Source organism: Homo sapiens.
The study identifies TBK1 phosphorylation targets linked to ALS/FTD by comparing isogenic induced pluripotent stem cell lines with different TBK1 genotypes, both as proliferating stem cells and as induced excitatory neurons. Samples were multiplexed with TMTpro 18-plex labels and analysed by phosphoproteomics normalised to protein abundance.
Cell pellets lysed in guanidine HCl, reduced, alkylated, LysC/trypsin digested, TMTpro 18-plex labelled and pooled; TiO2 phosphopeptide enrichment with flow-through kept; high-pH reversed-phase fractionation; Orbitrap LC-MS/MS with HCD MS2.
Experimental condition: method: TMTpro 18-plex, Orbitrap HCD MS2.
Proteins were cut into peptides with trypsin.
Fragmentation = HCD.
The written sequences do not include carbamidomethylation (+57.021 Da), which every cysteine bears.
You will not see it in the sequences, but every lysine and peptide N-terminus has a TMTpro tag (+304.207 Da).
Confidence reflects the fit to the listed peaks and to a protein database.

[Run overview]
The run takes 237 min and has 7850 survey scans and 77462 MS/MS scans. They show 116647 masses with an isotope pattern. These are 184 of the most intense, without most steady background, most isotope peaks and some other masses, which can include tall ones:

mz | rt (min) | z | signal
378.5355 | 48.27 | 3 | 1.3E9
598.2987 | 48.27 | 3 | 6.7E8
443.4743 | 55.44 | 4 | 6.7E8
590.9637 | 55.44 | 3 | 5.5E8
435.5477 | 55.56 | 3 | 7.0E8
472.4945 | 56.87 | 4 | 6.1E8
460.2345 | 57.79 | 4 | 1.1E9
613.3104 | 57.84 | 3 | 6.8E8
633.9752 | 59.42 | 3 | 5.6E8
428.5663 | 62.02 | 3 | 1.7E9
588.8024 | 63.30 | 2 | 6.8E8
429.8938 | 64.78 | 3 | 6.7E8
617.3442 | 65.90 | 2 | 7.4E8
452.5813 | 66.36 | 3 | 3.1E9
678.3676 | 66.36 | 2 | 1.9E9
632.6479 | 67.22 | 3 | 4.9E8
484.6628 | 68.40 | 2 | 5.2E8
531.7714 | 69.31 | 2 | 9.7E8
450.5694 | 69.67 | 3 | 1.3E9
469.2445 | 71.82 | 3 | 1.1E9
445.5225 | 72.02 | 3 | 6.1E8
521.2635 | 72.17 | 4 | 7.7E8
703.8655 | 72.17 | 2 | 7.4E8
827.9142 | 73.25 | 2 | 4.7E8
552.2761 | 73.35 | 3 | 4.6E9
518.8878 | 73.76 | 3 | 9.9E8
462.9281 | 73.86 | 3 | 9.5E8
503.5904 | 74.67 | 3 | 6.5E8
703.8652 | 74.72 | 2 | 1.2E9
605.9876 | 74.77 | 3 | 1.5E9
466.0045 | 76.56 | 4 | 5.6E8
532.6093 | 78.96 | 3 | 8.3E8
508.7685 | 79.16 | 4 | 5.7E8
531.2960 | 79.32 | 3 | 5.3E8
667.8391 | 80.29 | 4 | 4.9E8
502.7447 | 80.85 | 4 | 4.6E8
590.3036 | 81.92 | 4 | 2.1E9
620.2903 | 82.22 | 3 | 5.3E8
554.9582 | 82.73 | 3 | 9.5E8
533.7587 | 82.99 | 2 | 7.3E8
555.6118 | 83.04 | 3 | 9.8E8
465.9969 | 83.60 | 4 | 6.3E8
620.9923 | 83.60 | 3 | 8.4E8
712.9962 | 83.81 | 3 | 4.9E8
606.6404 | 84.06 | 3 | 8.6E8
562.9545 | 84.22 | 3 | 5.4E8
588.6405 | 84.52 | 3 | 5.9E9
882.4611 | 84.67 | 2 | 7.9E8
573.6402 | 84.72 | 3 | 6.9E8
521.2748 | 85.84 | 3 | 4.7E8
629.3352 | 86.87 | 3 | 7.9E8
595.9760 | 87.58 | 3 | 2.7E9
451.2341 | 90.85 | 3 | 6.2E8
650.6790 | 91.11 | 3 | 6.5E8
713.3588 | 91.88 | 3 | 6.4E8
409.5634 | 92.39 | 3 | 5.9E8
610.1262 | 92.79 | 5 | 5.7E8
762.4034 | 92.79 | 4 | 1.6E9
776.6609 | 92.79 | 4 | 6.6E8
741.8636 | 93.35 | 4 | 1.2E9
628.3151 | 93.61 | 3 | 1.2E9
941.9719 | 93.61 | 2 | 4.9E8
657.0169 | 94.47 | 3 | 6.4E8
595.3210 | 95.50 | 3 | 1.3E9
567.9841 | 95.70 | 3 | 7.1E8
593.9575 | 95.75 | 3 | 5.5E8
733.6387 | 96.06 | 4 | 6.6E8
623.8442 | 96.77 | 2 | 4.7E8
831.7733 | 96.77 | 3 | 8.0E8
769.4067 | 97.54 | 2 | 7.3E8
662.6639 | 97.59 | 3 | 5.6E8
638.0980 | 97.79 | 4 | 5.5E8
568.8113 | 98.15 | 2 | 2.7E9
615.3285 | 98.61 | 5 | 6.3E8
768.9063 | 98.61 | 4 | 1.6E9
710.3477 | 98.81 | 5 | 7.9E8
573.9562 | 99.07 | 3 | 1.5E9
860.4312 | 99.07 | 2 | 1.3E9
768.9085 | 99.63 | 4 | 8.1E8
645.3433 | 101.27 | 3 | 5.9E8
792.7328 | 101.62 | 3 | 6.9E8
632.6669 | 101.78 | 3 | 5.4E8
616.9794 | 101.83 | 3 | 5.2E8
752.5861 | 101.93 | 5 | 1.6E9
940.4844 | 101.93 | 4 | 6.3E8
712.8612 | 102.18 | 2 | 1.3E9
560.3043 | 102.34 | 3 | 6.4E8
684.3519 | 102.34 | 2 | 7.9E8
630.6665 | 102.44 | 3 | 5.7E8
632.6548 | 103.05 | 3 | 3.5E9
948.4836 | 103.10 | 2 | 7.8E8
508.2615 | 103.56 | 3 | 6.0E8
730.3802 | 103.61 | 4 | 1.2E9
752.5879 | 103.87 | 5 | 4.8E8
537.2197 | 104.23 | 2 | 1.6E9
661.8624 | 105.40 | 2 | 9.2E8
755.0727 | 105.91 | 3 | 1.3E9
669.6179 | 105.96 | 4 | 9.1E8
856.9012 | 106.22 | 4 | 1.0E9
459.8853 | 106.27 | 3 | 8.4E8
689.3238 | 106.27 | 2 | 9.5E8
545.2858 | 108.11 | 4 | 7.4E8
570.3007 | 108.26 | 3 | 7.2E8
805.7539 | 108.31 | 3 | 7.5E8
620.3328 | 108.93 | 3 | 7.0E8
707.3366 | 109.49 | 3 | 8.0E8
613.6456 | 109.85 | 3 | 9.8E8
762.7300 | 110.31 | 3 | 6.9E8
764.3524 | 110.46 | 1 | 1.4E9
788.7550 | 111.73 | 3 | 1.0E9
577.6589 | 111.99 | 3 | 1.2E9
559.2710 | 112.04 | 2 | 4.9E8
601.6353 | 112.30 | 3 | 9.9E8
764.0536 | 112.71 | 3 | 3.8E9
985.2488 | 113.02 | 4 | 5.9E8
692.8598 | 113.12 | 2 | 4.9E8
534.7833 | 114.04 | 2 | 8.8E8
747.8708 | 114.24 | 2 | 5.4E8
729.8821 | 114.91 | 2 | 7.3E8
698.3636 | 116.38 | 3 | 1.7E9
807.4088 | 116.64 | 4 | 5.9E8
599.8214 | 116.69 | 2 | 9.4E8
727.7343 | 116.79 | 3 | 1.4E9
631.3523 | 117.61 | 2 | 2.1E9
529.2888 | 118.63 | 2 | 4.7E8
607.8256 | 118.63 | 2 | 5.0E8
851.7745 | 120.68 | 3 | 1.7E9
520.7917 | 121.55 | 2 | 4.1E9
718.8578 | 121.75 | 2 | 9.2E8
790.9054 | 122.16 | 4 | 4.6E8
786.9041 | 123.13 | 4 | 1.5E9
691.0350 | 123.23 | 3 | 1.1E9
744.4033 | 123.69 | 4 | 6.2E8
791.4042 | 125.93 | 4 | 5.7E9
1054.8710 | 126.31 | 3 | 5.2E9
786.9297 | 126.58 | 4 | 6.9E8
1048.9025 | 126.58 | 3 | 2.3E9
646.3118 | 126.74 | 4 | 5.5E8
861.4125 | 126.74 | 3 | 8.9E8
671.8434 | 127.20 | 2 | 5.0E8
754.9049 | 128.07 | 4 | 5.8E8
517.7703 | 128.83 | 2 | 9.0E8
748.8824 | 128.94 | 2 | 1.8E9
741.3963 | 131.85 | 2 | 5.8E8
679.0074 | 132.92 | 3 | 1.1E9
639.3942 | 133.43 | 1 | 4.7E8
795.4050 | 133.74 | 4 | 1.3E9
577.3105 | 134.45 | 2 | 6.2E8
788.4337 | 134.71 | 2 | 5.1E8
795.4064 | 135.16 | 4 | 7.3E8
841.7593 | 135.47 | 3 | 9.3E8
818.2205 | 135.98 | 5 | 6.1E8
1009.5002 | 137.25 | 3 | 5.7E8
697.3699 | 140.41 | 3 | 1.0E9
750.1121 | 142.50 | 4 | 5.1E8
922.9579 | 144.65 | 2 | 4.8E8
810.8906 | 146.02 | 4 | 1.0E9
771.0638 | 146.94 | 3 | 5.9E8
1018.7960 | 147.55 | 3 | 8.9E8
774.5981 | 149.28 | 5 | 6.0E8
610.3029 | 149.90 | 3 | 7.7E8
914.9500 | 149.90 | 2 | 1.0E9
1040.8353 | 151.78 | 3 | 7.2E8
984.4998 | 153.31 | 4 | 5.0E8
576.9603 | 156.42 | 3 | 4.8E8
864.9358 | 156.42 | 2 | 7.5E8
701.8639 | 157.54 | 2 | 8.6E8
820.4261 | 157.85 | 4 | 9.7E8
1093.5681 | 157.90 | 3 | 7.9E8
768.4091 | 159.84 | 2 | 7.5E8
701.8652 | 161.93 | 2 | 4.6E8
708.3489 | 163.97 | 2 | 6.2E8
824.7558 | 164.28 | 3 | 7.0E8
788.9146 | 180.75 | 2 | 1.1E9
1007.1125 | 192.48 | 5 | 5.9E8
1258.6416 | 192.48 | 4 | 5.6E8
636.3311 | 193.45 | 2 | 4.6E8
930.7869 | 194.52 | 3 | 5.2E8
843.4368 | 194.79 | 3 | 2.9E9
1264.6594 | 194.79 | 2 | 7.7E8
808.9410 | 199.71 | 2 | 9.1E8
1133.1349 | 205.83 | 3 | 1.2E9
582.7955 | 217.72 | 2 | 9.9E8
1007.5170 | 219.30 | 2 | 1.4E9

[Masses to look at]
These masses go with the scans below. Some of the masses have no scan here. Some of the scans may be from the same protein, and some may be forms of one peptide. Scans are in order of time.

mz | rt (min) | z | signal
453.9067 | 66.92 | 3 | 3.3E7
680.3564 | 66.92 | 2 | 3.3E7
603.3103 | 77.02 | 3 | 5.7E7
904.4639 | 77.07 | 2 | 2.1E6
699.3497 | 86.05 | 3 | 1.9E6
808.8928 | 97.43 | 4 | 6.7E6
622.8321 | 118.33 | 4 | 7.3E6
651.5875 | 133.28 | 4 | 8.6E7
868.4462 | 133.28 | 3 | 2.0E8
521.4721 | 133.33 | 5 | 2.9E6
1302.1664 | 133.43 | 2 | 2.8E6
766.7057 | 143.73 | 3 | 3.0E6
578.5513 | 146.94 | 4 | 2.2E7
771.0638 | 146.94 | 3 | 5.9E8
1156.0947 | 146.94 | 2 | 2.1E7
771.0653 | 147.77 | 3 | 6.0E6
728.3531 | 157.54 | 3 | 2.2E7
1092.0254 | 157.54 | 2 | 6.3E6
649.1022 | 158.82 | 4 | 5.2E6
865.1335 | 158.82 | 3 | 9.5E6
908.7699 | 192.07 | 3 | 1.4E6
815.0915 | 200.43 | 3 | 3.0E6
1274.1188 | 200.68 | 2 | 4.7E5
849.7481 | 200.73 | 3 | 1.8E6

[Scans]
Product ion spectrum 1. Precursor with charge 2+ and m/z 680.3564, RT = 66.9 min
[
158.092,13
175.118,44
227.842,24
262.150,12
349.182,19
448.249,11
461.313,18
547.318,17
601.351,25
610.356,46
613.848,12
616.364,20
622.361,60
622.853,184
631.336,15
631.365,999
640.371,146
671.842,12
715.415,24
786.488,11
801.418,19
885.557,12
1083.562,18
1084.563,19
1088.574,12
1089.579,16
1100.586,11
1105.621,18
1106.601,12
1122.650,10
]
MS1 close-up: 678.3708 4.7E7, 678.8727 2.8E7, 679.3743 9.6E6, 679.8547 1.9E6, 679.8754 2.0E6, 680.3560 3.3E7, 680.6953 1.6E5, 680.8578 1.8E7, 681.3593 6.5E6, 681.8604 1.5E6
Assignments: 631.365 = precursor-H3PO4^2 | 175.118 = y1 | 715.415 = b4-H3PO4 | 801.418 = y8-H3PO4 | 349.182 = y3 | 461.313 = b1 | 547.318 = y5 | 158.092 = y1-NH3 | 671.842 = precursor-NH3^2 | 262.150 = y2 | 448.249 = y4
Interpretation: RQGS[+79.9663]VVSSR
Reliability: confident
From: FERM domain-containing protein 8 (FRMD8, Q9BZ67)

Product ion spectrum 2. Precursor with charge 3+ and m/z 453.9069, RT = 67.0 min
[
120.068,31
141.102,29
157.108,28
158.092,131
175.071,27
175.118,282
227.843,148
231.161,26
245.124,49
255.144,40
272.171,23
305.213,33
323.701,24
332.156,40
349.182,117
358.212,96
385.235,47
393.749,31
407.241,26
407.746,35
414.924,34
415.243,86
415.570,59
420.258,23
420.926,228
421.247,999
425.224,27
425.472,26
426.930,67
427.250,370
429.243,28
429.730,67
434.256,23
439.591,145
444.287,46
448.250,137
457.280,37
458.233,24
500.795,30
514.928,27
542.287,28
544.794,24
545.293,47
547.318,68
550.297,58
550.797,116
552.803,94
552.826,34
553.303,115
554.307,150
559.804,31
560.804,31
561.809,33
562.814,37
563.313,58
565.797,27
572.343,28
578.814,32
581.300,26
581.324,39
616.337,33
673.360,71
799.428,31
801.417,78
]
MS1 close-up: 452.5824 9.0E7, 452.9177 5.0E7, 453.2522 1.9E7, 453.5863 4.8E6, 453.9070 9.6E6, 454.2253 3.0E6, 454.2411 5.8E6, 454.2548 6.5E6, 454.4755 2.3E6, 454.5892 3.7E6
The same neutral mass as scan 1, in a different charge state and at about the same time. The peaks in common include scan 1's y1, y3, y4 and y5.
Assignments: 421.247 = precursor-H3PO4^3 | 175.118 = y1 | 448.250 = y4 | 158.092 = y1-NH3 | 349.182 = y3 | 358.212 = b4-H3PO4^2 | 801.417 = y8-H3PO4 | 673.360 = y7-H3PO4 | 547.318 = y5 | 245.124 = y2-NH3 | 332.156 = y3-NH3 | 457.280 = b6-H3PO4^2 | 407.746 = b5-H3PO4^2 | 616.337 = y6-H3PO4 | 305.213 = intact tag | 500.795 = b7-H3PO4^2 | 572.343 = b2-NH3 | 157.108 = y1-H2O | 175.071 = int(SS) | 231.161 = b1^2 | 323.701 = b3^2
Interpretation: RQGS[+79.9663]VVSSR
Reliability: confident
From: FERM domain-containing protein 8 (FRMD8, Q9BZ67)

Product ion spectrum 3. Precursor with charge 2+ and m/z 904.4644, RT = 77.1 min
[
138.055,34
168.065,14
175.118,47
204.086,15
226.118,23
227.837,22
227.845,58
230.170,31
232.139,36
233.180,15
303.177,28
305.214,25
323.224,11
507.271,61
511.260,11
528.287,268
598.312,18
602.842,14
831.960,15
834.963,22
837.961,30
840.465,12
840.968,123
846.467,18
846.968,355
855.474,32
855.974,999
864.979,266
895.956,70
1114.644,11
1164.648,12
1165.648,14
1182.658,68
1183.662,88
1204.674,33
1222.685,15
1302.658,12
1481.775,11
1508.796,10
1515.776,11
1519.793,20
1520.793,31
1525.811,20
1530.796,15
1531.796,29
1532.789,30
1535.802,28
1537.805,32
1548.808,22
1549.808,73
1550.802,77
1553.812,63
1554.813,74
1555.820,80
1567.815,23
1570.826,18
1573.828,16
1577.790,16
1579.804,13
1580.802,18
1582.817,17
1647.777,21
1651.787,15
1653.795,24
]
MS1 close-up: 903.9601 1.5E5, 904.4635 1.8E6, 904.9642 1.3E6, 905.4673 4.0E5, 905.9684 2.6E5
Assignments: 528.287 = y5 | 1183.662 = b6-H3PO4 13C | 1182.658 = b6-H3PO4 | 507.271 = b2 | 175.118 = y1 | 232.139 = y2 | 855.474 = precursor-H3PO4^2 | 303.177 = y3 | 305.214 = intact tag | 511.260 = y5-NH3
Interpretation: SDSKSS[+79.9663]PQAGR
Reliability: leaning
Alternatives: SDS[+79.9663]KSSPQAGR (doubtful); SDSKS[+79.9663]SPQAGR (doubtful)
Too few site-determining ions to place the modification firmly.
From: F-actin-uncapping protein LRRC16A (CARMIL1, Q5VZK9)

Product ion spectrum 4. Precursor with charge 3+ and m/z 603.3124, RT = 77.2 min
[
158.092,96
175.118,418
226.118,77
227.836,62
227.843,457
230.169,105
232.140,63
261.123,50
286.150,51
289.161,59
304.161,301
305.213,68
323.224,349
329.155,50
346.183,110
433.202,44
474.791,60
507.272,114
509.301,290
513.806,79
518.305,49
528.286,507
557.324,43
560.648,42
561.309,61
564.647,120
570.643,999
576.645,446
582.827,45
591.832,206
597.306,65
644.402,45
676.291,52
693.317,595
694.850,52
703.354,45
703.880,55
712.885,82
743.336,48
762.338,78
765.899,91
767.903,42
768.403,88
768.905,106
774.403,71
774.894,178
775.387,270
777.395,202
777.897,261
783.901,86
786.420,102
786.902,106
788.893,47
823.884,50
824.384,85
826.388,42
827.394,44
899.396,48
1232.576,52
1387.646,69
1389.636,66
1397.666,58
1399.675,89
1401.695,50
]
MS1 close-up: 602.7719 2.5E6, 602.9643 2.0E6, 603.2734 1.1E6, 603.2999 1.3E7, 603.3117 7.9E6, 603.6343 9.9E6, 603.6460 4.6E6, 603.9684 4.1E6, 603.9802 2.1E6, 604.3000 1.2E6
Assignments: 528.286 = y5 | 175.118 = y1 | 591.832 = b6-H3PO4^2 | 507.272 = b2 | 158.092 = y1-NH3 | 513.806 = b4^2 | 305.213 = intact tag | 597.306 = precursor-H2O^3 | 232.140 = y2 | 286.150 = y3-NH3 | 788.893 = b9^2 | 557.324 = b5^2
Interpretation: SDSKSS[+79.9663]PQAGR
Reliability: confident
From: F-actin-uncapping protein LRRC16A (CARMIL1, Q5VZK9)

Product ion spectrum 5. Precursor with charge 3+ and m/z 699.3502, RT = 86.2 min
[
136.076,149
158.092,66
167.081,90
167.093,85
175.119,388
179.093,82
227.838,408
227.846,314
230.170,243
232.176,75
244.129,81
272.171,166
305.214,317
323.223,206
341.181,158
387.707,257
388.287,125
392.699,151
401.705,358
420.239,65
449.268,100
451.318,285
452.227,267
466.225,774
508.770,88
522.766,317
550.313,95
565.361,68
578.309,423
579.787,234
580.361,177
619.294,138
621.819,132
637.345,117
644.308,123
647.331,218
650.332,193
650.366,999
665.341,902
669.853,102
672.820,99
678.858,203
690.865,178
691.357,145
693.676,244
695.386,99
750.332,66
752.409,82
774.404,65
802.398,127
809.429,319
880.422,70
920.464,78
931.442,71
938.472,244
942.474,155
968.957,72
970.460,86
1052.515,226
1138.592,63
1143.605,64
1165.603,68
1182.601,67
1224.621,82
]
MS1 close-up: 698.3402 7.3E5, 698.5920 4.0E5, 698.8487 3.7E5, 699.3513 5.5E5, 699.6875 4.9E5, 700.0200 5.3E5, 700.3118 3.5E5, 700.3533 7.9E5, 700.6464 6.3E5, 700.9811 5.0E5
Assignments: 665.341 = b4 | 466.225 = b6^2 | 578.309 = b3 | 401.705 = b5^2 | 809.429 = y5 | 522.766 = b7^2 | 305.214 = intact tag | 451.318 = y1 | 938.472 = y6 | 693.676 = precursor-NH3^3 | 579.787 = b8^2 | 1052.515 = y7 | 647.331 = b4-H2O | 580.361 = y2 | 392.699 = b5-H2O^2 | 802.398 = b5 | 644.308 = b9^2 | 637.345 = a4 | 449.268 = b2 | 695.386 = y3 | 672.820 = b10^2 | 550.313 = a3 | 752.409 = y4 | 920.464 = y6-H2O | 931.442 = b6 | 1165.603 = y8 | 750.332 = b12-NH3^2 | 774.404 = a5
Interpretation: GSESHELNEGGDEK
Reliability: confident
From: F-actin-uncapping protein LRRC16A (CARMIL1, Q5VZK9)

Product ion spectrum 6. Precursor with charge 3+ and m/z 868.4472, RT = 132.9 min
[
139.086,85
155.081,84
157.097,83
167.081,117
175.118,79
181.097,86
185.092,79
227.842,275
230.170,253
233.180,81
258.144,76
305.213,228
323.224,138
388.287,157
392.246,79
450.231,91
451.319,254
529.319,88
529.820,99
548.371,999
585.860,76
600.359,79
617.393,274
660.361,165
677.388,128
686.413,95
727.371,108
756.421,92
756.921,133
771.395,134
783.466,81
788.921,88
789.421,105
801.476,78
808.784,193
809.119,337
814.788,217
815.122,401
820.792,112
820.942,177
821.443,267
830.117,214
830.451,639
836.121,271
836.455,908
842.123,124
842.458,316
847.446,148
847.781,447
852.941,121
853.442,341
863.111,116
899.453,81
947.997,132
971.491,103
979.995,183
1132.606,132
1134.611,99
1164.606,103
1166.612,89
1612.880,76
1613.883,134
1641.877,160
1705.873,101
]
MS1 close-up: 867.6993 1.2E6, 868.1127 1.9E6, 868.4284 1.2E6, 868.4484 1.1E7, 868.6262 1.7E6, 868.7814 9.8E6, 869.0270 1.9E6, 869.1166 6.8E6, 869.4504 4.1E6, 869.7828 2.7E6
Assignments: 548.371 = y2 | 617.393 = y3-H3PO4 | 451.319 = y1 | 305.213 = intact tag | 660.361 = b3-NH3 | 677.388 = b3 | 852.941 = b12^2 | 450.231 = y5^2 | 899.453 = y5 | 392.246 = b1 | 801.476 = y5-H3PO4
Interpretation: SERPPTILM[+15.9949]TEEPSS[+79.9663]PK
Reliability: fairly confident
From: F-actin-uncapping protein LRRC16A (CARMIL1, Q5VZK9)

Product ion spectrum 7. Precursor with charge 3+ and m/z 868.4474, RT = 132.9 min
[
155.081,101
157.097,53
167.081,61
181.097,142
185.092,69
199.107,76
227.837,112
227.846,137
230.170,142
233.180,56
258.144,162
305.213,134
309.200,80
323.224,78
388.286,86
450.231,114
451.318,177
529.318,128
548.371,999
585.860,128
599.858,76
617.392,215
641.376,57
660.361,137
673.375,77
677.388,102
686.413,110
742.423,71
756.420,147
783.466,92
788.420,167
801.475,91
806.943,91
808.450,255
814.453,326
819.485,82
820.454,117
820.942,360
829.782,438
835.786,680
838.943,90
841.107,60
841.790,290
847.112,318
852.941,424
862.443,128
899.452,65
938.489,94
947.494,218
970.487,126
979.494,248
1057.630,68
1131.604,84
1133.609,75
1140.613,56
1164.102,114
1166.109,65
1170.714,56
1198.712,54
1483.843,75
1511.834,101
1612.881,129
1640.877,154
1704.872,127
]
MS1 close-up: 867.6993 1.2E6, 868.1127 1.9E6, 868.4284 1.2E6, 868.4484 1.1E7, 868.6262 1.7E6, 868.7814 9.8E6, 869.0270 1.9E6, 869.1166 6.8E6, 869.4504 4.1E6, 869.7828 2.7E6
Same precursor as scan 6 and at about the same time. The peaks in common include scan 6's b3, b12^2, y1, y2, y5 and y5^2.
Assignments: 548.371 = y2 | 835.786 = precursor-H3PO4^3 | 852.941 = b12^2 | 847.112 = precursor-CH4SO^3 | 979.494 = b15-H3PO4^2 | 617.392 = y3-H3PO4 | 451.318 = y1 | 788.420 = b11^2 | 1640.877 = b12-CH4SO | 181.097 = int(PT-H2O) | 660.361 = b3-NH3 | 305.213 = intact tag | 862.443 = precursor-H2O^3 | 1704.872 = b12 | 450.231 = y5^2 | 677.388 = b3 | 1511.834 = b11-CH4SO | 801.475 = y5-H3PO4 | 309.200 = y3-H3PO4^2 | 673.375 = b9^2 | 199.107 = int(PT) | 599.858 = b8^2 | 185.092 = int(PS) | 899.452 = y5 | 167.081 = int(PS-H2O) | 1170.714 = a8 | 1198.712 = b8 | 157.097 = int(PS-CO)
Interpretation: SERPPTILM[+15.9949]TEEPSS[+79.9663]PK
Reliability: confident
From: F-actin-uncapping protein LRRC16A (CARMIL1, Q5VZK9)

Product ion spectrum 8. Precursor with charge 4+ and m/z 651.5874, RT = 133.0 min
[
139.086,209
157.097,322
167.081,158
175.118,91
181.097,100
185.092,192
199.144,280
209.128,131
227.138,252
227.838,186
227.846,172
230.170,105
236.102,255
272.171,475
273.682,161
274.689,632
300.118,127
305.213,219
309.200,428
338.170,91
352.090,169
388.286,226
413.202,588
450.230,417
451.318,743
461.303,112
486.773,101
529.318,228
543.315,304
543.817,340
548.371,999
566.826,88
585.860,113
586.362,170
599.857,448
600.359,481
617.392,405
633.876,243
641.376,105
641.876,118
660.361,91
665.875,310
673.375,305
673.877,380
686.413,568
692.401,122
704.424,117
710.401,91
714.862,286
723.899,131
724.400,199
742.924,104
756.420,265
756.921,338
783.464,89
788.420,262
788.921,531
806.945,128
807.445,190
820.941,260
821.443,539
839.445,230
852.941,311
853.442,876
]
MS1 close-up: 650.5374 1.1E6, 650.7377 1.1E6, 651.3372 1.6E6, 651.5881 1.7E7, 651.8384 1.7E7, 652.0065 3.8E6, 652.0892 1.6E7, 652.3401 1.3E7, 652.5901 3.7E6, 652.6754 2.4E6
Same neutral mass as scan 7, in a different charge state and at about the same time. The peaks in common include scan 7's b8^2, b9^2, b11^2, b12^2, y1, y2 and y5^2.
Assignments: 548.371 = y2 | 451.318 = y1 | 274.689 = y2^2 | 600.359 = b8^2 13C | 599.857 = b8^2 | 309.200 = y3-H3PO4^2 | 450.230 = y5^2 | 617.392 = y3-H3PO4 | 673.877 = b9^2 13C | 543.817 = b7^2 13C | 852.941 = b12^2 | 673.375 = b9^2 | 543.315 = b7^2 | 788.420 = b11^2 | 305.213 = intact tag | 724.400 = b10^2 13C | 352.090 = int(PSS[+79.9663]) | 723.899 = b10^2 | 704.424 = y4-H3PO4 | 486.773 = b6^2 | 660.361 = b3-NH3
Interpretation: SERPPTILM[+15.9949]TEEPSS[+79.9663]PK
Reliability: confident
From: F-actin-uncapping protein LRRC16A (CARMIL1, Q5VZK9)

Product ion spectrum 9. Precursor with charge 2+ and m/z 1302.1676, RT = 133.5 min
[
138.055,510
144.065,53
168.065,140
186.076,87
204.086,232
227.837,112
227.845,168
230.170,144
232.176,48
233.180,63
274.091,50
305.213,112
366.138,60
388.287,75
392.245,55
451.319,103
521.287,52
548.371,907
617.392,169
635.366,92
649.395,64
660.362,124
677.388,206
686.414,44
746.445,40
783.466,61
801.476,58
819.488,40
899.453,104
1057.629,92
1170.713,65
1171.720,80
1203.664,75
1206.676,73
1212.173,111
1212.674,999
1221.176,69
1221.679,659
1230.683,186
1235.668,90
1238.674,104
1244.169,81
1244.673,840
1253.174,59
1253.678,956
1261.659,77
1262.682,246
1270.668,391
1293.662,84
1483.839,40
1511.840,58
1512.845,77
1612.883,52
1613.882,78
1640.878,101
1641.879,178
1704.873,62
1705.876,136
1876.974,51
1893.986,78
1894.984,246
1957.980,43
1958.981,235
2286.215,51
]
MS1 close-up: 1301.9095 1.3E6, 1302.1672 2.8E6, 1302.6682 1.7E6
The same neutral mass as scan 7, at another charge. Recurring here: that scan's b3, b12, y1, y2 and y5.
Assignments: 548.371 = y2 | 677.388 = b3 | 1641.879 = b12-CH4SO 13C | 617.392 = y3-H3PO4 | 660.362 = b3-NH3 | 305.213 = intact tag | 899.453 = y5 | 451.319 = y1 | 1640.878 = b12-CH4SO | 1293.662 = precursor-NH3^2 | 1512.845 = b11-CH4SO 13C | 649.395 = a3 | 1704.873 = b12 | 1253.174 = precursor-H3PO4^2 | 1511.840 = b11-CH4SO | 801.476 = y5-H3PO4 | 392.245 = b1 | 521.287 = b2 | 1957.980 = b15-H3PO4
Interpretation: SERPPTILM[+15.9949]TEEPSS[+79.9663]PK
Reliability: fairly confident
From: F-actin-uncapping protein LRRC16A (CARMIL1, Q5VZK9)

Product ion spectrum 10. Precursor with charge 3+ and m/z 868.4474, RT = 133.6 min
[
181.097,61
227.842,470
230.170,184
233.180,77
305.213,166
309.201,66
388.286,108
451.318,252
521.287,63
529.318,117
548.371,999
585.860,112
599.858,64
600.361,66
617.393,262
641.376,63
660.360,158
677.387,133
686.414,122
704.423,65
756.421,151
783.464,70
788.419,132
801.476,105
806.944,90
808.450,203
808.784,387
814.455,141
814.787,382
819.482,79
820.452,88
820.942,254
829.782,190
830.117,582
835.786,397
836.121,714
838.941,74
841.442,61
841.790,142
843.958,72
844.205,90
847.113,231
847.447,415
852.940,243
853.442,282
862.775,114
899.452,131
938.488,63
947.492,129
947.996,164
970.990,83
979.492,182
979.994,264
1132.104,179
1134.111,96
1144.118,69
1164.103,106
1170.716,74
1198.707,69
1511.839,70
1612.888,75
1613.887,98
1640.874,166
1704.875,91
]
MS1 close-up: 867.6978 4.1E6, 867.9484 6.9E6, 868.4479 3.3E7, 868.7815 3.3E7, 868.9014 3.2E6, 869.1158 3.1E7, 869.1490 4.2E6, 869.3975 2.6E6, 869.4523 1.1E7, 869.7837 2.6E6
The same precursor as scan 7. Recurring here: that scan's b8, b8^2, b11^2, b12, b12^2, y1, y2 and y5.
Assignments: 548.371 = y2 | 836.121 = precursor-H3PO4^3 13C | 847.447 = precursor-CH4SO^3 13C | 835.786 = precursor-H3PO4^3 | 853.442 = b12^2 13C | 979.994 = b15-H3PO4^2 13C | 617.393 = y3-H3PO4 | 451.318 = y1 | 852.940 = b12^2 | 847.113 = precursor-CH4SO^3 | 979.492 = b15-H3PO4^2 | 1640.874 = b12-CH4SO | 305.213 = intact tag | 660.360 = b3-NH3 | 677.387 = b3 | 788.419 = b11^2 | 899.452 = y5 | 862.775 = precursor-NH3^3 | 801.476 = y5-H3PO4 | 1704.875 = b12 | 1170.716 = a8 | 1511.839 = b11-CH4SO | 1198.707 = b8 | 309.201 = y3-H3PO4^2 | 600.361 = b8^2 13C | 704.423 = y4-H3PO4 | 599.858 = b8^2 | 521.287 = b2
Interpretation: SERPPTILM[+15.9949]TEEPSS[+79.9663]PK
Reliability: confident
From: F-actin-uncapping protein LRRC16A (CARMIL1, Q5VZK9)

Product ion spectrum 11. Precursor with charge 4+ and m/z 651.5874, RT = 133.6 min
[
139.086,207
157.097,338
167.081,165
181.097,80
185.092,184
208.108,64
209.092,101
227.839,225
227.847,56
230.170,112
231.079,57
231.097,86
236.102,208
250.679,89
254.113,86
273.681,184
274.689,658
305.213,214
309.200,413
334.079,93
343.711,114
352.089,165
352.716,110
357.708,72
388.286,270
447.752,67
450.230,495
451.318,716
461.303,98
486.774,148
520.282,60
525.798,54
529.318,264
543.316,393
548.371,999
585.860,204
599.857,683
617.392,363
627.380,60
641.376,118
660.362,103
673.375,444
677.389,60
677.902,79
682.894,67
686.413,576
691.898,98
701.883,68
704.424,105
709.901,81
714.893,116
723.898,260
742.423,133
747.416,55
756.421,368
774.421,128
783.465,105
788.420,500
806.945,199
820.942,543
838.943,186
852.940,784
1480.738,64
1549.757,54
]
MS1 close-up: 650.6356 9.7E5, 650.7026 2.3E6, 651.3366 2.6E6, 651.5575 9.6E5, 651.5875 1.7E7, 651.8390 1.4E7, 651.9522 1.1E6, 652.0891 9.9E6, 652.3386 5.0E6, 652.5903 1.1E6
Same precursor as scan 8. The peaks in common include scan 8's b9^2, b10^2, b11^2, b12^2, y1, y2, y2^2 and y5^2.
Assignments: 548.371 = y2 | 852.940 = b12^2 | 451.318 = y1 | 599.857 = b8^2 | 274.689 = y2^2 | 788.420 = b11^2 | 450.230 = y5^2 | 673.375 = b9^2 | 309.200 = y3-H3PO4^2 | 543.316 = b7^2 | 617.392 = y3-H3PO4 | 157.097 = int(PS-CO) | 723.898 = b10^2 | 305.213 = intact tag | 185.092 = int(PS) | 352.089 = int(PSS[+79.9663]) | 167.081 = int(PS-H2O) | 486.774 = b6^2 | 714.893 = b10-H2O^2 | 352.716 = y4-H3PO4^2 | 704.424 = y4-H3PO4 | 660.362 = b3-NH3 | 334.079 = int(PSS[+79.9663]-H2O) | 231.097 = int(TE) | 677.389 = b3
Interpretation: SERPPTILM[+15.9949]TEEPSS[+79.9663]PK
Reliability: confident
From: F-actin-uncapping protein LRRC16A (CARMIL1, Q5VZK9)

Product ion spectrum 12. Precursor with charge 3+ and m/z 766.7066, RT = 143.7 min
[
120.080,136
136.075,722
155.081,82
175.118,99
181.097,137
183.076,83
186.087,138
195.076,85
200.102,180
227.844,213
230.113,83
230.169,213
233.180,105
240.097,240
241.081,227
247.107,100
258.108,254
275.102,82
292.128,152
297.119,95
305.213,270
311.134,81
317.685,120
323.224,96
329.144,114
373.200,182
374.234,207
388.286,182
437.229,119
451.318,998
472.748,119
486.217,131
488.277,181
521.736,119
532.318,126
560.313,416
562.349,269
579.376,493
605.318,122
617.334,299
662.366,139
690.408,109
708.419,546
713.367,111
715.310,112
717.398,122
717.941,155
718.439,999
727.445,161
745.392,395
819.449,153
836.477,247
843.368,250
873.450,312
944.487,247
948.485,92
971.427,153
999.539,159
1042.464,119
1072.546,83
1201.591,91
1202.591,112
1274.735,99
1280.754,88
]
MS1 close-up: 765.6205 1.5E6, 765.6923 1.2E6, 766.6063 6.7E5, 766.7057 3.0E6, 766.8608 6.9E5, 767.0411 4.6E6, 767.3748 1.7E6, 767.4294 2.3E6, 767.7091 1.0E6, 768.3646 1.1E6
Assignments: 451.318 = y1 | 136.075 = immonium Y | 708.419 = y3 | 579.376 = y2 | 560.313 = b2-H3PO4 | 745.392 = b4-H3PO4 | 873.450 = b5-H3PO4 | 617.334 = b3-H3PO4 | 305.213 = intact tag | 562.349 = y2-NH3 | 258.108 = int(QE) | 843.368 = b4 | 944.487 = b6-H3PO4 | 836.477 = y4 | 240.097 = int(QE-H2O) | 200.102 = int(QA) | 999.539 = y5 | 819.449 = y4-NH3 | 971.427 = b5 | 292.128 = int(YQ) | 186.087 = int(GQ) | 1042.464 = b6 | 329.144 = int(AQE) | 1202.591 = b8-H3PO4 13C | 715.310 = b3 | 690.408 = y3-H2O | 1201.591 = b8-H3PO4 | 1072.546 = b7-H3PO4 | 230.113 = int(QE-CO) | 311.134 = int(AQE-H2O)
Interpretation: S[+79.9663]WGQQAQEYQEQK
Reliability: confident
From: F-actin-uncapping protein LRRC16A (CARMIL1, Q5VZK9)

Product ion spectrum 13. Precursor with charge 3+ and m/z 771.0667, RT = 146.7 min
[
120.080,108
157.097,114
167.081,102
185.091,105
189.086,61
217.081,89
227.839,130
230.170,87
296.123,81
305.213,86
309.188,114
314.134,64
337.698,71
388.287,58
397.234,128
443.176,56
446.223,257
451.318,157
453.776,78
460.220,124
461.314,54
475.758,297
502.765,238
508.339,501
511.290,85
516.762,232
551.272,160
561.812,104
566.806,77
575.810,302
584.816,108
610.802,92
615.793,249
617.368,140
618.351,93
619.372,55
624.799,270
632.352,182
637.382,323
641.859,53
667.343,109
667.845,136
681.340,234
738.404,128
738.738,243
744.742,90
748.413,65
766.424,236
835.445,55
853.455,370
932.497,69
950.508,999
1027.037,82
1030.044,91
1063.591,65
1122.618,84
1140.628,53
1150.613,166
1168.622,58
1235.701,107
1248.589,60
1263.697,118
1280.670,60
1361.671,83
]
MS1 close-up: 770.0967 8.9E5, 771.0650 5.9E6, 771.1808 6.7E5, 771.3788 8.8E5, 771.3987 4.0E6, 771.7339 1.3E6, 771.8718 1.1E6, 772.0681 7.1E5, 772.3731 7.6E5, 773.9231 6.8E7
Assignments: 950.508 = y6 | 508.339 = y2 | 853.455 = y5 | 637.382 = y3 | 575.810 = b8-H3PO4^2 | 475.758 = y6^2 | 624.799 = b8^2 | 615.793 = b8-H2O^2 | 738.738 = precursor-H3PO4^3 13C | 766.424 = y4 | 681.340 = b9^2 | 516.762 = b6^2 | 632.352 = b9-H3PO4^2 | 1150.613 = b8-H3PO4 | 551.272 = b7-H2O^2 | 451.318 = y1 | 617.368 = b3-H3PO4 | 738.404 = precursor-H3PO4^3 | 460.220 = b5^2 | 1263.697 = b9-H3PO4 | 309.188 = b3-H3PO4^2 | 157.097 = int(PS-CO) | 120.080 = immonium F | 185.091 = int(PS) | 167.081 = int(PS-H2O) | 217.081 = int(SE) | 305.213 = intact tag | 511.290 = b7-H3PO4^2 | 1361.671 = b9 | 296.123 = int(PSE-H2O) | 337.698 = b4-H3PO4^2 | 932.497 = y6-H2O | 748.413 = y4-H2O | 1063.591 = y7 | 314.134 = int(PSE) | 189.086 = int(SE-CO) | 1248.589 = b8 | 443.176 = int(PSEE) | 835.445 = y5-H2O | 619.372 = y3-H2O | 461.314 = b1
Interpretation: RSS[+79.9663]GFISELPSEEGK
Reliability: leaning
Alternatives: RS[+79.9663]SGFISELPSEEGK (doubtful)
Too few site-determining ions to place the modification firmly.
From: F-actin-uncapping protein LRRC16A (CARMIL1, Q5VZK9)

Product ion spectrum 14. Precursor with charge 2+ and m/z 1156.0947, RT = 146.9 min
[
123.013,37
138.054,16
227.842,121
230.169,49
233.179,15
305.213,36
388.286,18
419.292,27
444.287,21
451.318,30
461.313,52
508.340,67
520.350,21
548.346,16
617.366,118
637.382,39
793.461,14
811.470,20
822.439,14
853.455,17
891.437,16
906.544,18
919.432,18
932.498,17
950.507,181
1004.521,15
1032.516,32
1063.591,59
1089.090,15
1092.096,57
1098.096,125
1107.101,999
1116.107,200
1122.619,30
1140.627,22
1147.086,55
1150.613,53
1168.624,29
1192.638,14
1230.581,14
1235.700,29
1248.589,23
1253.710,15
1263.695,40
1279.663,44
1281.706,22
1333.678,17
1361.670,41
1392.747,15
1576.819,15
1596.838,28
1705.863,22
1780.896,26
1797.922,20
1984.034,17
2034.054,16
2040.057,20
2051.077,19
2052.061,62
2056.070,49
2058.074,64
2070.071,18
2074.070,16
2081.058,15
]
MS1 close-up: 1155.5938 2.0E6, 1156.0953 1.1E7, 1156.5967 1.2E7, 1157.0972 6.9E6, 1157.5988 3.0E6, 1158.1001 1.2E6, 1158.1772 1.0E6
Assignments: 1107.101 = precursor-H3PO4^2 | 950.507 = y6 | 617.366 = b3-H3PO4 | 508.340 = y2 | 1063.591 = y7 | 1147.086 = precursor-H2O^2 | 1150.613 = b8-H3PO4 | 461.313 = b1 | 1279.663 = y9 | 1361.670 = b9 | 1263.695 = b9-H3PO4 | 637.382 = y3 | 305.213 = intact tag | 1032.516 = b6 | 451.318 = y1 | 1596.838 = y12 | 1248.589 = b8 | 1705.863 = b13-H3PO4 | 520.350 = a2 | 919.432 = b5 | 1333.678 = a9 | 932.498 = y6-H2O | 853.455 = y5 | 891.437 = a5 | 548.346 = b2 | 1004.521 = a6 | 1392.747 = y10 | 1576.819 = b12-H3PO4 | 1230.581 = b8-H2O | 1192.638 = y8
Interpretation: RSS[+79.9663]GFISELPSEEGK
Reliability: fairly confident
From: F-actin-uncapping protein LRRC16A (CARMIL1, Q5VZK9)

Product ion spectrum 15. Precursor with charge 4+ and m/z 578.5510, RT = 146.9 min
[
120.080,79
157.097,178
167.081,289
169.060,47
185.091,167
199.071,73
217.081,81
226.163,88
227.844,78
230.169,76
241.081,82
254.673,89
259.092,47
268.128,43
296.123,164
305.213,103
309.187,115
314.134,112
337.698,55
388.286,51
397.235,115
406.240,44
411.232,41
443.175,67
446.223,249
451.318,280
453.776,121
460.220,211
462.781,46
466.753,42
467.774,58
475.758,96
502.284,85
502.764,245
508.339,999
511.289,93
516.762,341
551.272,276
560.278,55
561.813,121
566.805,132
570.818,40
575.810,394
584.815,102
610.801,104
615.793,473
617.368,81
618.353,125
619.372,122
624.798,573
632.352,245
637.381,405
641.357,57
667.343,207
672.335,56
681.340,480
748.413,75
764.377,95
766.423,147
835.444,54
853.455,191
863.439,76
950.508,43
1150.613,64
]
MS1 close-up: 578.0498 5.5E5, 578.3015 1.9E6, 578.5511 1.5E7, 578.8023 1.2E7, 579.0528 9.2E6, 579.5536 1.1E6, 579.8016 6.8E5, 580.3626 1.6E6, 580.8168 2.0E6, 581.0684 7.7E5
Same neutral mass as scan 14, at another charge and at about the same time. The peaks in common include scan 14's y1, y2, y3, y5 and y6.
Assignments: 508.339 = y2 | 624.798 = b8^2 | 681.340 = b9^2 | 615.793 = b8-H2O^2 | 637.381 = y3 | 575.810 = b8-H3PO4^2 | 516.762 = b6^2 | 167.081 = int(PS-H2O) | 451.318 = y1 | 551.272 = b7-H2O^2 | 632.352 = b9-H3PO4^2 | 460.220 = b5^2 | 853.455 = y5 | 157.097 = int(PS-CO) | 185.091 = int(PS) | 296.123 = int(PSE-H2O) | 766.423 = y4 | 619.372 = y3-H2O | 309.187 = b3-H3PO4^2 | 314.134 = int(PSE) | 305.213 = intact tag | 475.758 = y6^2 | 764.377 = b11-H2O^2 | 511.289 = b7-H3PO4^2 | 254.673 = y2^2 | 226.163 = y1^2 | 241.081 = int(EE-H2O) | 617.368 = b3-H3PO4 | 217.081 = int(SE) | 120.080 = immonium F | 748.413 = y4-H2O | 199.071 = int(SE-H2O) | 443.175 = int(PSEE) | 1150.613 = b8-H3PO4 | 467.774 = b6-H3PO4^2 | 672.335 = b9-H2O^2 | 337.698 = b4-H3PO4^2 | 560.278 = b7^2 | 835.444 = y5-H2O | 259.092 = int(EE) | 950.508 = y6 | 466.753 = y6-H2O^2 | 411.232 = b5-H3PO4^2
Interpretation: RSS[+79.9663]GFISELPSEEGK
Reliability: tentative
Alternatives: RS[+79.9663]SGFISELPSEEGK (tentative)
Too few site-determining ions to place the modification firmly.
From: F-actin-uncapping protein LRRC16A (CARMIL1, Q5VZK9)

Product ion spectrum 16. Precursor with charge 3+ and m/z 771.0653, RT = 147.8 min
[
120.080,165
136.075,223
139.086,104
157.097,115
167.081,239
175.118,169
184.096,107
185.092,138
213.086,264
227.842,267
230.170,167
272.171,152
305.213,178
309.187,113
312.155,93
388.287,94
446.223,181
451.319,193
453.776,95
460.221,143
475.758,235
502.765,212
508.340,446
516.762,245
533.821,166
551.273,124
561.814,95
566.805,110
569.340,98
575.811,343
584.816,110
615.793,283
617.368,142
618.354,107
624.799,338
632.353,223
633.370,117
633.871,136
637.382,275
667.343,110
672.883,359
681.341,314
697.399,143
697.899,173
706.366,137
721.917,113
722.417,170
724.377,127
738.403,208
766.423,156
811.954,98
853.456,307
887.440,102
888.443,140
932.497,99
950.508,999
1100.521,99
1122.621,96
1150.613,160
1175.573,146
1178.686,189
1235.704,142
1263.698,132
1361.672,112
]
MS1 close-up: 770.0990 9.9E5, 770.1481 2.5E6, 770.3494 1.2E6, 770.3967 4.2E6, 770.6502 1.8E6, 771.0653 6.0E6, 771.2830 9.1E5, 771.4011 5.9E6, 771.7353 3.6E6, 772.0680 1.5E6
The same neutral mass as scan 14, at another charge. Shared peaks include scan 14's b9, y1, y2, y3, y5 and y6.
Assignments: 950.508 = y6 | 508.340 = y2 | 575.811 = b8-H3PO4^2 | 624.799 = b8^2 | 681.341 = b9^2 | 853.456 = y5 | 615.793 = b8-H2O^2 | 637.382 = y3 | 516.762 = b6^2 | 167.081 = int(PS-H2O) | 475.758 = y6^2 | 632.353 = b9-H3PO4^2 | 738.403 = precursor-H3PO4^3 | 451.319 = y1 | 305.213 = intact tag | 120.080 = immonium F | 1150.613 = b8-H3PO4 | 766.423 = y4 | 460.221 = b5^2 | 617.368 = b3-H3PO4 | 185.092 = int(PS) | 1263.698 = b9-H3PO4 | 551.273 = b7-H2O^2 | 157.097 = int(PS-CO) | 309.187 = b3-H3PO4^2 | 1361.672 = b9 | 932.497 = y6-H2O
Interpretation: RSS[+79.9663]GFISELPSEEGK
Reliability: leaning
Alternatives: RS[+79.9663]SGFISELPSEEGK (doubtful)
Too few site-determining ions to place the modification firmly.
From: F-actin-uncapping protein LRRC16A (CARMIL1, Q5VZK9)

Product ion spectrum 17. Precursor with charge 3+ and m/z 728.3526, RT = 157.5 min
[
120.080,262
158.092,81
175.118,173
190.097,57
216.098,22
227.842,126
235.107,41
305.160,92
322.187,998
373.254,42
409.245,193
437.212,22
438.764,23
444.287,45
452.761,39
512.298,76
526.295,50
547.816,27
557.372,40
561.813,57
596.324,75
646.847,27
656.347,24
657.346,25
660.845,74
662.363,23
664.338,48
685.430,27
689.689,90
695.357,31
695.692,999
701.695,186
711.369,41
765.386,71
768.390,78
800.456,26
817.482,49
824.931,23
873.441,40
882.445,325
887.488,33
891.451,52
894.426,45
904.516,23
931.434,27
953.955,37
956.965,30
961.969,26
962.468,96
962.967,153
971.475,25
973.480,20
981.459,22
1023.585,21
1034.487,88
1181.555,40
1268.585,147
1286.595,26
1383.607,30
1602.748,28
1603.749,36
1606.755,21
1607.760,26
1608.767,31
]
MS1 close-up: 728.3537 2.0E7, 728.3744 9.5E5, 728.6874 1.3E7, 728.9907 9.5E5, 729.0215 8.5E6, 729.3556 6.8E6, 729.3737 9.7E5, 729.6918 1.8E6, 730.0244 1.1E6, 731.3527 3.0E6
Assignments: 695.692 = precursor-H3PO4^3 | 322.187 = y2 | 882.445 = b13-H3PO4^2 | 120.080 = immonium F | 409.245 = b4^2 | 175.118 = y1 | 1268.585 = y11-H3PO4 | 305.160 = y2-NH3 | 1034.487 = y9-H3PO4 | 158.092 = y1-NH3 | 768.390 = b11-H3PO4^2 | 596.324 = b8-H3PO4^2 | 660.845 = b9-H3PO4^2 | 765.386 = y6 | 561.813 = b7^2 | 526.295 = b6^2 | 817.482 = b4 | 664.338 = y5 | 894.426 = y7 | 235.107 = int(SF) | 711.369 = b10-H3PO4^2 | 557.372 = b2-NH3 | 1181.555 = y10-H3PO4 | 452.761 = b5^2 | 887.488 = b5-NH3 | 1383.607 = y12-H3PO4 | 931.434 = b13^2 | 685.430 = b3-NH3 | 800.456 = b4-NH3 | 824.931 = b12-H3PO4^2 | 904.516 = b5 | 216.098 = int(TN) | 437.212 = y3
Interpretation: RLQDSFAS[+79.9663]ETNLDFR
Reliability: confident
From: Nuclear pore complex protein Nup205 (NUP205, Q92621)

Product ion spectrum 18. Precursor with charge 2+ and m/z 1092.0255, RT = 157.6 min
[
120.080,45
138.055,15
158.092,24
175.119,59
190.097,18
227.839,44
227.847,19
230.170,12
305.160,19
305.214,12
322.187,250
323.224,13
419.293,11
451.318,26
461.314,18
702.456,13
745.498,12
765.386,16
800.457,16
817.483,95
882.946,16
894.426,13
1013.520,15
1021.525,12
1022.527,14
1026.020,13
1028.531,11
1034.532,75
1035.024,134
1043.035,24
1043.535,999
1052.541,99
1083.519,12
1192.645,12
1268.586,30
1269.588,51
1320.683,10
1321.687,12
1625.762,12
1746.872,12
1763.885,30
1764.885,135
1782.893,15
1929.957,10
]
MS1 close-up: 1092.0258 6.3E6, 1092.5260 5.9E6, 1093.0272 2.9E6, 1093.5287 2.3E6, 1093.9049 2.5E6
Same neutral mass as scan 17, in a different charge state and at about the same time. A modification may sit on another residue here, which would move the fragments between the two sites. Shared peaks include scan 17's b4, y1, y2, y6 and y7.
Assignments: 322.187 = y2 | 817.483 = b4 | 175.119 = y1 | 120.080 = immonium F | 1268.586 = y11-H3PO4 | 1763.885 = b13-H3PO4 | 158.092 = y1-NH3 | 1043.035 = precursor-H3PO4^2 | 305.160 = y2-NH3 | 461.314 = b1 | 765.386 = y6 | 800.457 = b4-NH3 | 894.426 = y7 | 702.456 = b3 | 1083.519 = precursor-NH3^2 | 305.214 = intact tag | 1321.687 = b9-H3PO4 13C | 1320.683 = b9-H3PO4
Interpretation: RLQDS[+79.9663]FASETNLDFR
Reliability: leaning
Alternatives: RLQDSFAS[+79.9663]ETNLDFR (doubtful)
Too few site-determining ions to place the modification firmly.
From: Nuclear pore complex protein Nup205 (NUP205, Q92621)

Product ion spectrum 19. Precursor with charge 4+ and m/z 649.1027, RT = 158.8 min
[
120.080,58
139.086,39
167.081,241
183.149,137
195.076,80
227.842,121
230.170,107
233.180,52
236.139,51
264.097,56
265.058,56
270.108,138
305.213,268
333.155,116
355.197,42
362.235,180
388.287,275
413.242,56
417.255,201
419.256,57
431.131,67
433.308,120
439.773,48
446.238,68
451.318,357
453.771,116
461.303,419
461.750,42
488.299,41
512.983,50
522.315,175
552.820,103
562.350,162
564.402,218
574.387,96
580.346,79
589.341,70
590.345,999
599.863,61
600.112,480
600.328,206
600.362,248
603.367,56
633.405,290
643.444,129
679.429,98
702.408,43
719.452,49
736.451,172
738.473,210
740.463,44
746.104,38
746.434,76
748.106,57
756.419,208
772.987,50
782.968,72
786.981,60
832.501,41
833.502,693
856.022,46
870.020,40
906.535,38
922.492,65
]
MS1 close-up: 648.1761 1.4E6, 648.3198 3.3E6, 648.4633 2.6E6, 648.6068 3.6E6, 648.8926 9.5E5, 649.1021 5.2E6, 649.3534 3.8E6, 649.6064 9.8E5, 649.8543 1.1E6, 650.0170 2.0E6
Assignments: 590.345 = b3 | 833.502 = y5 | 461.303 = b2 | 451.318 = y1 | 633.405 = y6^2 | 305.213 = intact tag | 564.402 = y2 | 738.473 = y8^2 | 756.419 = b5-H3PO4 | 417.255 = y5^2 | 362.235 = b1 | 736.451 = y4 | 562.350 = a3 | 270.108 = int(PGD) | 643.444 = int(PIK) | 433.308 = a2 | 679.429 = y3 | 265.058 = int(PS[+79.9663]) | 772.987 = y9-H3PO4^2 | 702.408 = int(KPGD)
Interpretation: GVEPS[+79.9663]PS[+79.9663]PIKPGDIK
Reliability: confident
From: Ubiquitin recognition factor in ER-associated degradation protein 1 (UFD1, Q92890)

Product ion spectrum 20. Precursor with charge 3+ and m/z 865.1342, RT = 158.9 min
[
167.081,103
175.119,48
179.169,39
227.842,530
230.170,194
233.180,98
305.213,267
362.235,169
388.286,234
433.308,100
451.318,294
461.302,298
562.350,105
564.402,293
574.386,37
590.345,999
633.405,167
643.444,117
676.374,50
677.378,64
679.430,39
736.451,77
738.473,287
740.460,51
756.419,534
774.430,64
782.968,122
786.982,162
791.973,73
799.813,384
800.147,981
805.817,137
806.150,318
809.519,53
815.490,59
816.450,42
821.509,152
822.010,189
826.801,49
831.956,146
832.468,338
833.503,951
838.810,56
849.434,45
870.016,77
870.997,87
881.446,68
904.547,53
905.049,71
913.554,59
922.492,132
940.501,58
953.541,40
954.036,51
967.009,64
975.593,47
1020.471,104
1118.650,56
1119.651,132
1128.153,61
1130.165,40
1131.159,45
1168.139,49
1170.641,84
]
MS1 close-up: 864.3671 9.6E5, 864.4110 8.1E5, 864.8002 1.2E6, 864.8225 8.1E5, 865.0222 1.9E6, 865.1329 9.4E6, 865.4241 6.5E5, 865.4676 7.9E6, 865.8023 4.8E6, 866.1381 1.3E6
The same neutral mass as scan 19, at another charge and at about the same time. Shared peaks include scan 19's b3, y1, y2, y3, y4, y5, y6^2 and y8^2.
Assignments: 590.345 = b3 | 833.503 = y5 | 756.419 = b5-H3PO4 | 832.468 = precursor-H3PO4^3 | 461.302 = b2 | 451.318 = y1 | 564.402 = y2 | 738.473 = y8^2 | 305.213 = intact tag | 822.010 = y10-H3PO4^2 13C | 362.235 = b1 | 633.405 = y6^2 | 821.509 = y10-H3PO4^2 | 831.956 = b10-H3PO4^2 | 643.444 = int(PIK) | 562.350 = a3 | 1020.471 = b7-H3PO4 | 433.308 = a2 | 736.451 = y4 | 815.490 = y5-H2O | 954.036 = y12-H3PO4^2 13C | 953.541 = y12-H3PO4^2 | 679.430 = y3
Interpretation: GVEPS[+79.9663]PS[+79.9663]PIKPGDIK
Reliability: confident
From: Ubiquitin recognition factor in ER-associated degradation protein 1 (UFD1, Q92890)

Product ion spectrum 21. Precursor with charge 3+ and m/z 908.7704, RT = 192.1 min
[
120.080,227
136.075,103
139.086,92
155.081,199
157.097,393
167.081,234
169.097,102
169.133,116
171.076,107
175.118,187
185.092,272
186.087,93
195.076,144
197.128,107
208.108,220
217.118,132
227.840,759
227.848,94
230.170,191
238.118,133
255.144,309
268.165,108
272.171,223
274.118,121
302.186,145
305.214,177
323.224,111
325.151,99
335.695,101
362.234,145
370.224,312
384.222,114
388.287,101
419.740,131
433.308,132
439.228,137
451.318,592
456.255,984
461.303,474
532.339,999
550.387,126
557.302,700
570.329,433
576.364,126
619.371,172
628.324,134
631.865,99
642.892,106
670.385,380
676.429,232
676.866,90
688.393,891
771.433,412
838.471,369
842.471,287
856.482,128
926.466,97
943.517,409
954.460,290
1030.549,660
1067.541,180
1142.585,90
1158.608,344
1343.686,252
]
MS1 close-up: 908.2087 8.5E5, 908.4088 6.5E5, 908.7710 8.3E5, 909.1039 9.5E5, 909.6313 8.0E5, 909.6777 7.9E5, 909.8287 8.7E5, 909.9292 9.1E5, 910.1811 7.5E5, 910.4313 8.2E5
Assignments: 532.339 = b3 | 456.255 = y4 | 688.393 = b5-H3PO4 | 557.302 = y5 | 1030.549 = y10 | 461.303 = b2 | 771.433 = y7 | 943.517 = y9 | 157.097 = int(PS-CO) | 670.385 = y6 | 1158.608 = y11 | 255.144 = y2-NH3 | 954.460 = b7 | 842.471 = y8 | 185.092 = int(PS) | 1343.686 = y13 | 167.081 = int(PS-H2O) | 120.080 = immonium F | 272.171 = y2 | 175.118 = y1 | 1067.541 = b8 | 305.214 = intact tag | 619.371 = b4 | 362.234 = b1 | 439.228 = y4-NH3 | 433.308 = a2 | 856.482 = b7-H3PO4 | 169.097 = int(PA) | 335.695 = y6^2 | 926.466 = a7 | 186.087 = int(GQ)
Interpretation: GVASS[+79.9663]PAIS[+79.9663]FGQQSTATLTPSPR
Reliability: confident
From: Roundabout homolog 2 (ROBO2, Q9HCK4)

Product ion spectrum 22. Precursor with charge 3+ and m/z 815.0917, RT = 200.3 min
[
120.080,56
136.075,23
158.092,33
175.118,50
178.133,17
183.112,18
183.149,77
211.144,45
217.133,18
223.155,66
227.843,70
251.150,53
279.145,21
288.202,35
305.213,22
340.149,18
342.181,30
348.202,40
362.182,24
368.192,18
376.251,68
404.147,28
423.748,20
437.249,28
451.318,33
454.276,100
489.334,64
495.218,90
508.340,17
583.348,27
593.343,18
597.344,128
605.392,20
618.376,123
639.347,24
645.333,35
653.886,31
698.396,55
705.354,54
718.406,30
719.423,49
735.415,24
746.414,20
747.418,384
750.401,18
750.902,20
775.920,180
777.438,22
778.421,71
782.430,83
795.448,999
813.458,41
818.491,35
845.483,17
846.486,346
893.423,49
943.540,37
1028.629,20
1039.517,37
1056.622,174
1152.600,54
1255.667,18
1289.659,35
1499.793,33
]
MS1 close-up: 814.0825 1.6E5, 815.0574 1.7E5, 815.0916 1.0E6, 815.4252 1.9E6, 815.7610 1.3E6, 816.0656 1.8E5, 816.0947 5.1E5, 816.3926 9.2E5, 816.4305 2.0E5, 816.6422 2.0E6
Assignments: 795.448 = y7-H3PO4 | 747.418 = b4 | 846.486 = b5 | 775.920 = b11^2 | 1056.622 = b7 | 597.344 = b8^2 | 618.376 = b3 | 454.276 = y4-H3PO4 | 495.218 = int(HIED) | 782.430 = precursor-H3PO4^3 | 183.149 = int(PI-CO) | 376.251 = b1 | 223.155 = int(IH-CO) | 489.334 = b2 | 120.080 = immonium F | 698.396 = y6-H3PO4 | 1152.600 = y10-H3PO4 | 705.354 = int(PIHIED) | 251.150 = int(IH) | 175.118 = y1 | 893.423 = y7 | 719.423 = a4 | 211.144 = int(PI) | 348.202 = int(PIH) | 943.540 = b6 | 1039.517 = y9-H3PO4 | 818.491 = a5 | 645.333 = y11-H3PO4^2 | 288.202 = y2 | 1289.659 = y11-H3PO4 | 158.092 = y1-NH3 | 1499.793 = y13-H3PO4 | 653.886 = b9^2 | 718.406 = b10^2 | 342.181 = int(PPF) | 305.213 = intact tag | 750.902 = y13-H3PO4^2 13C | 1028.629 = a7 | 750.401 = y13-H3PO4^2
Interpretation: ALEEVPIHIEDPPFPS[+79.9663]LR
Reliability: confident
From: F-actin-uncapping protein LRRC16A (CARMIL1, Q5VZK9)

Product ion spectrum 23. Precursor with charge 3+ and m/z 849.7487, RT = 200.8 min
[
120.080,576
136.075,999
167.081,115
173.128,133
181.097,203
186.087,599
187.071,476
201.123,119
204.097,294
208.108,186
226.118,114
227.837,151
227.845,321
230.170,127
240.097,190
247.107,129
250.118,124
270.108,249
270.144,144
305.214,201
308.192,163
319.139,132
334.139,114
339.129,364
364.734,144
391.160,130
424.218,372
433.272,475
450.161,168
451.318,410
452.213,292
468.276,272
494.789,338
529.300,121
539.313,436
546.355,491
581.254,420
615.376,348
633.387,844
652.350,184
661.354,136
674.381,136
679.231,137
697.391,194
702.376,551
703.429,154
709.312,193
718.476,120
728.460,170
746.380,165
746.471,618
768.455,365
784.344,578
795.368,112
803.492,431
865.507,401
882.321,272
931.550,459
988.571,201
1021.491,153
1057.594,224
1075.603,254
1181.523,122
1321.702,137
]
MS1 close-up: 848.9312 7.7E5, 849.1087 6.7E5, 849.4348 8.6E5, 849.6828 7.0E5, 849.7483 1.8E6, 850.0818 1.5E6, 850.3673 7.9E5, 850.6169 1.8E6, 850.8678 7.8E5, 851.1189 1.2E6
Assignments: 136.075 = immonium Y | 633.387 = b3 | 746.471 = b4 | 186.087 = y2-H2O | 784.344 = y8-H3PO4 | 546.355 = b2 | 187.071 = y2-NH3 | 433.272 = b1 | 931.550 = b6 | 803.492 = b5 | 615.376 = b3-H2O | 204.097 = y2 | 882.321 = y8 | 1075.603 = b8 | 270.108 = int(PGD) | 1057.594 = b8-H2O | 988.571 = b7 | 305.214 = intact tag | 728.460 = b4-H2O | 679.231 = int(PGDS[+79.9663]LE) | 1321.702 = b10-H2O | 173.128 = int(LS-CO) | 718.476 = a4 | 201.123 = int(LS) | 226.118 = int(QP)
Interpretation: QLSLGQGSYTVVQPGDS[+79.9663]LEQG
Reliability: fairly confident
Alternatives: QLSLGQGS[+79.9663]YTVVQPGDSLEQG (doubtful); QLSLGQGSYT[+79.9663]VVQPGDSLEQG (doubtful)
Too few site-determining ions to place the modification firmly.
From: FERM domain-containing protein 8 (FRMD8, Q9BZ67)

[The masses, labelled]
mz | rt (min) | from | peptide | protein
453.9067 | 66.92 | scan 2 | RQGS[+79.9663]VVSSR | FRMD8
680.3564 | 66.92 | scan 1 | RQGS[+79.9663]VVSSR | FRMD8
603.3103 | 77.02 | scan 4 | SDSKSS[+79.9663]PQAGR | CARMIL1
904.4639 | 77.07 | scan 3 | SDSKSS[+79.9663]PQAGR (site uncertain) | CARMIL1
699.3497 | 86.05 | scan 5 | GSESHELNEGGDEK | CARMIL1
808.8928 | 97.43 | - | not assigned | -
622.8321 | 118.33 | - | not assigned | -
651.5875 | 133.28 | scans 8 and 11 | SERPPTILM[+15.9949]TEEPSS[+79.9663]PK | CARMIL1
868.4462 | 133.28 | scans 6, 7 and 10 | SERPPTILM[+15.9949]TEEPSS[+79.9663]PK | CARMIL1
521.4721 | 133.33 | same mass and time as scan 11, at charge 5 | SERPPTILM[+15.9949]TEEPSS[+79.9663]PK | CARMIL1
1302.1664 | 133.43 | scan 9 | SERPPTILM[+15.9949]TEEPSS[+79.9663]PK | CARMIL1
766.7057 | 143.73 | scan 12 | S[+79.9663]WGQQAQEYQEQK | CARMIL1
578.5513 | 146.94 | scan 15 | RSS[+79.9663]GFISELPSEEGK (site uncertain) | CARMIL1
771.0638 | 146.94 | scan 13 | RSS[+79.9663]GFISELPSEEGK (site uncertain) | CARMIL1
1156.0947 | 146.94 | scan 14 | RSS[+79.9663]GFISELPSEEGK | CARMIL1
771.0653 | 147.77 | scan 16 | RSS[+79.9663]GFISELPSEEGK (site uncertain) | CARMIL1
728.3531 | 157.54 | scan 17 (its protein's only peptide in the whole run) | RLQDSFAS[+79.9663]ETNLDFR | NUP205 (rests on one peptide)
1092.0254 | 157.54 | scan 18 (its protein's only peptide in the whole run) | RLQDS[+79.9663]FASETNLDFR (site uncertain) | NUP205 (rests on one peptide)
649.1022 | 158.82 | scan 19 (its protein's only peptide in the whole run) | GVEPS[+79.9663]PS[+79.9663]PIKPGDIK | UFD1 (rests on one peptide)
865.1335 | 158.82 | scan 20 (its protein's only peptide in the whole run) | GVEPS[+79.9663]PS[+79.9663]PIKPGDIK | UFD1 (rests on one peptide)
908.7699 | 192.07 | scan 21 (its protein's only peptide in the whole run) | GVASS[+79.9663]PAIS[+79.9663]FGQQSTATLTPSPR | ROBO2 (rests on one peptide)
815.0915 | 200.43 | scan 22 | ALEEVPIHIEDPPFPS[+79.9663]LR | CARMIL1
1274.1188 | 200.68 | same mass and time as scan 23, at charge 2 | QLSLGQGSYTVVQPGDS[+79.9663]LEQG (site uncertain) | FRMD8
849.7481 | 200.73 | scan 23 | QLSLGQGSYTVVQPGDS[+79.9663]LEQG (site uncertain) | FRMD8

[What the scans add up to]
- Scans 1, 2 and 23: 2 peptides of FERM domain-containing protein 8 (FRMD8, Q9BZ67). These scans cover residues 405-413 and 444-464 of its 464 residues.
- Scans 3, 4, 5, 6, 7, 8, 9, 10, 11, 12, 13, 14, 15, 16 and 22: 6 peptides of F-actin-uncapping protein LRRC16A (CARMIL1, Q5VZK9). These scans cover residues 945-962, 966-980, 1046-1059, 1080-1096, 1146-1156 and 1331-1343 of its 1371 residues.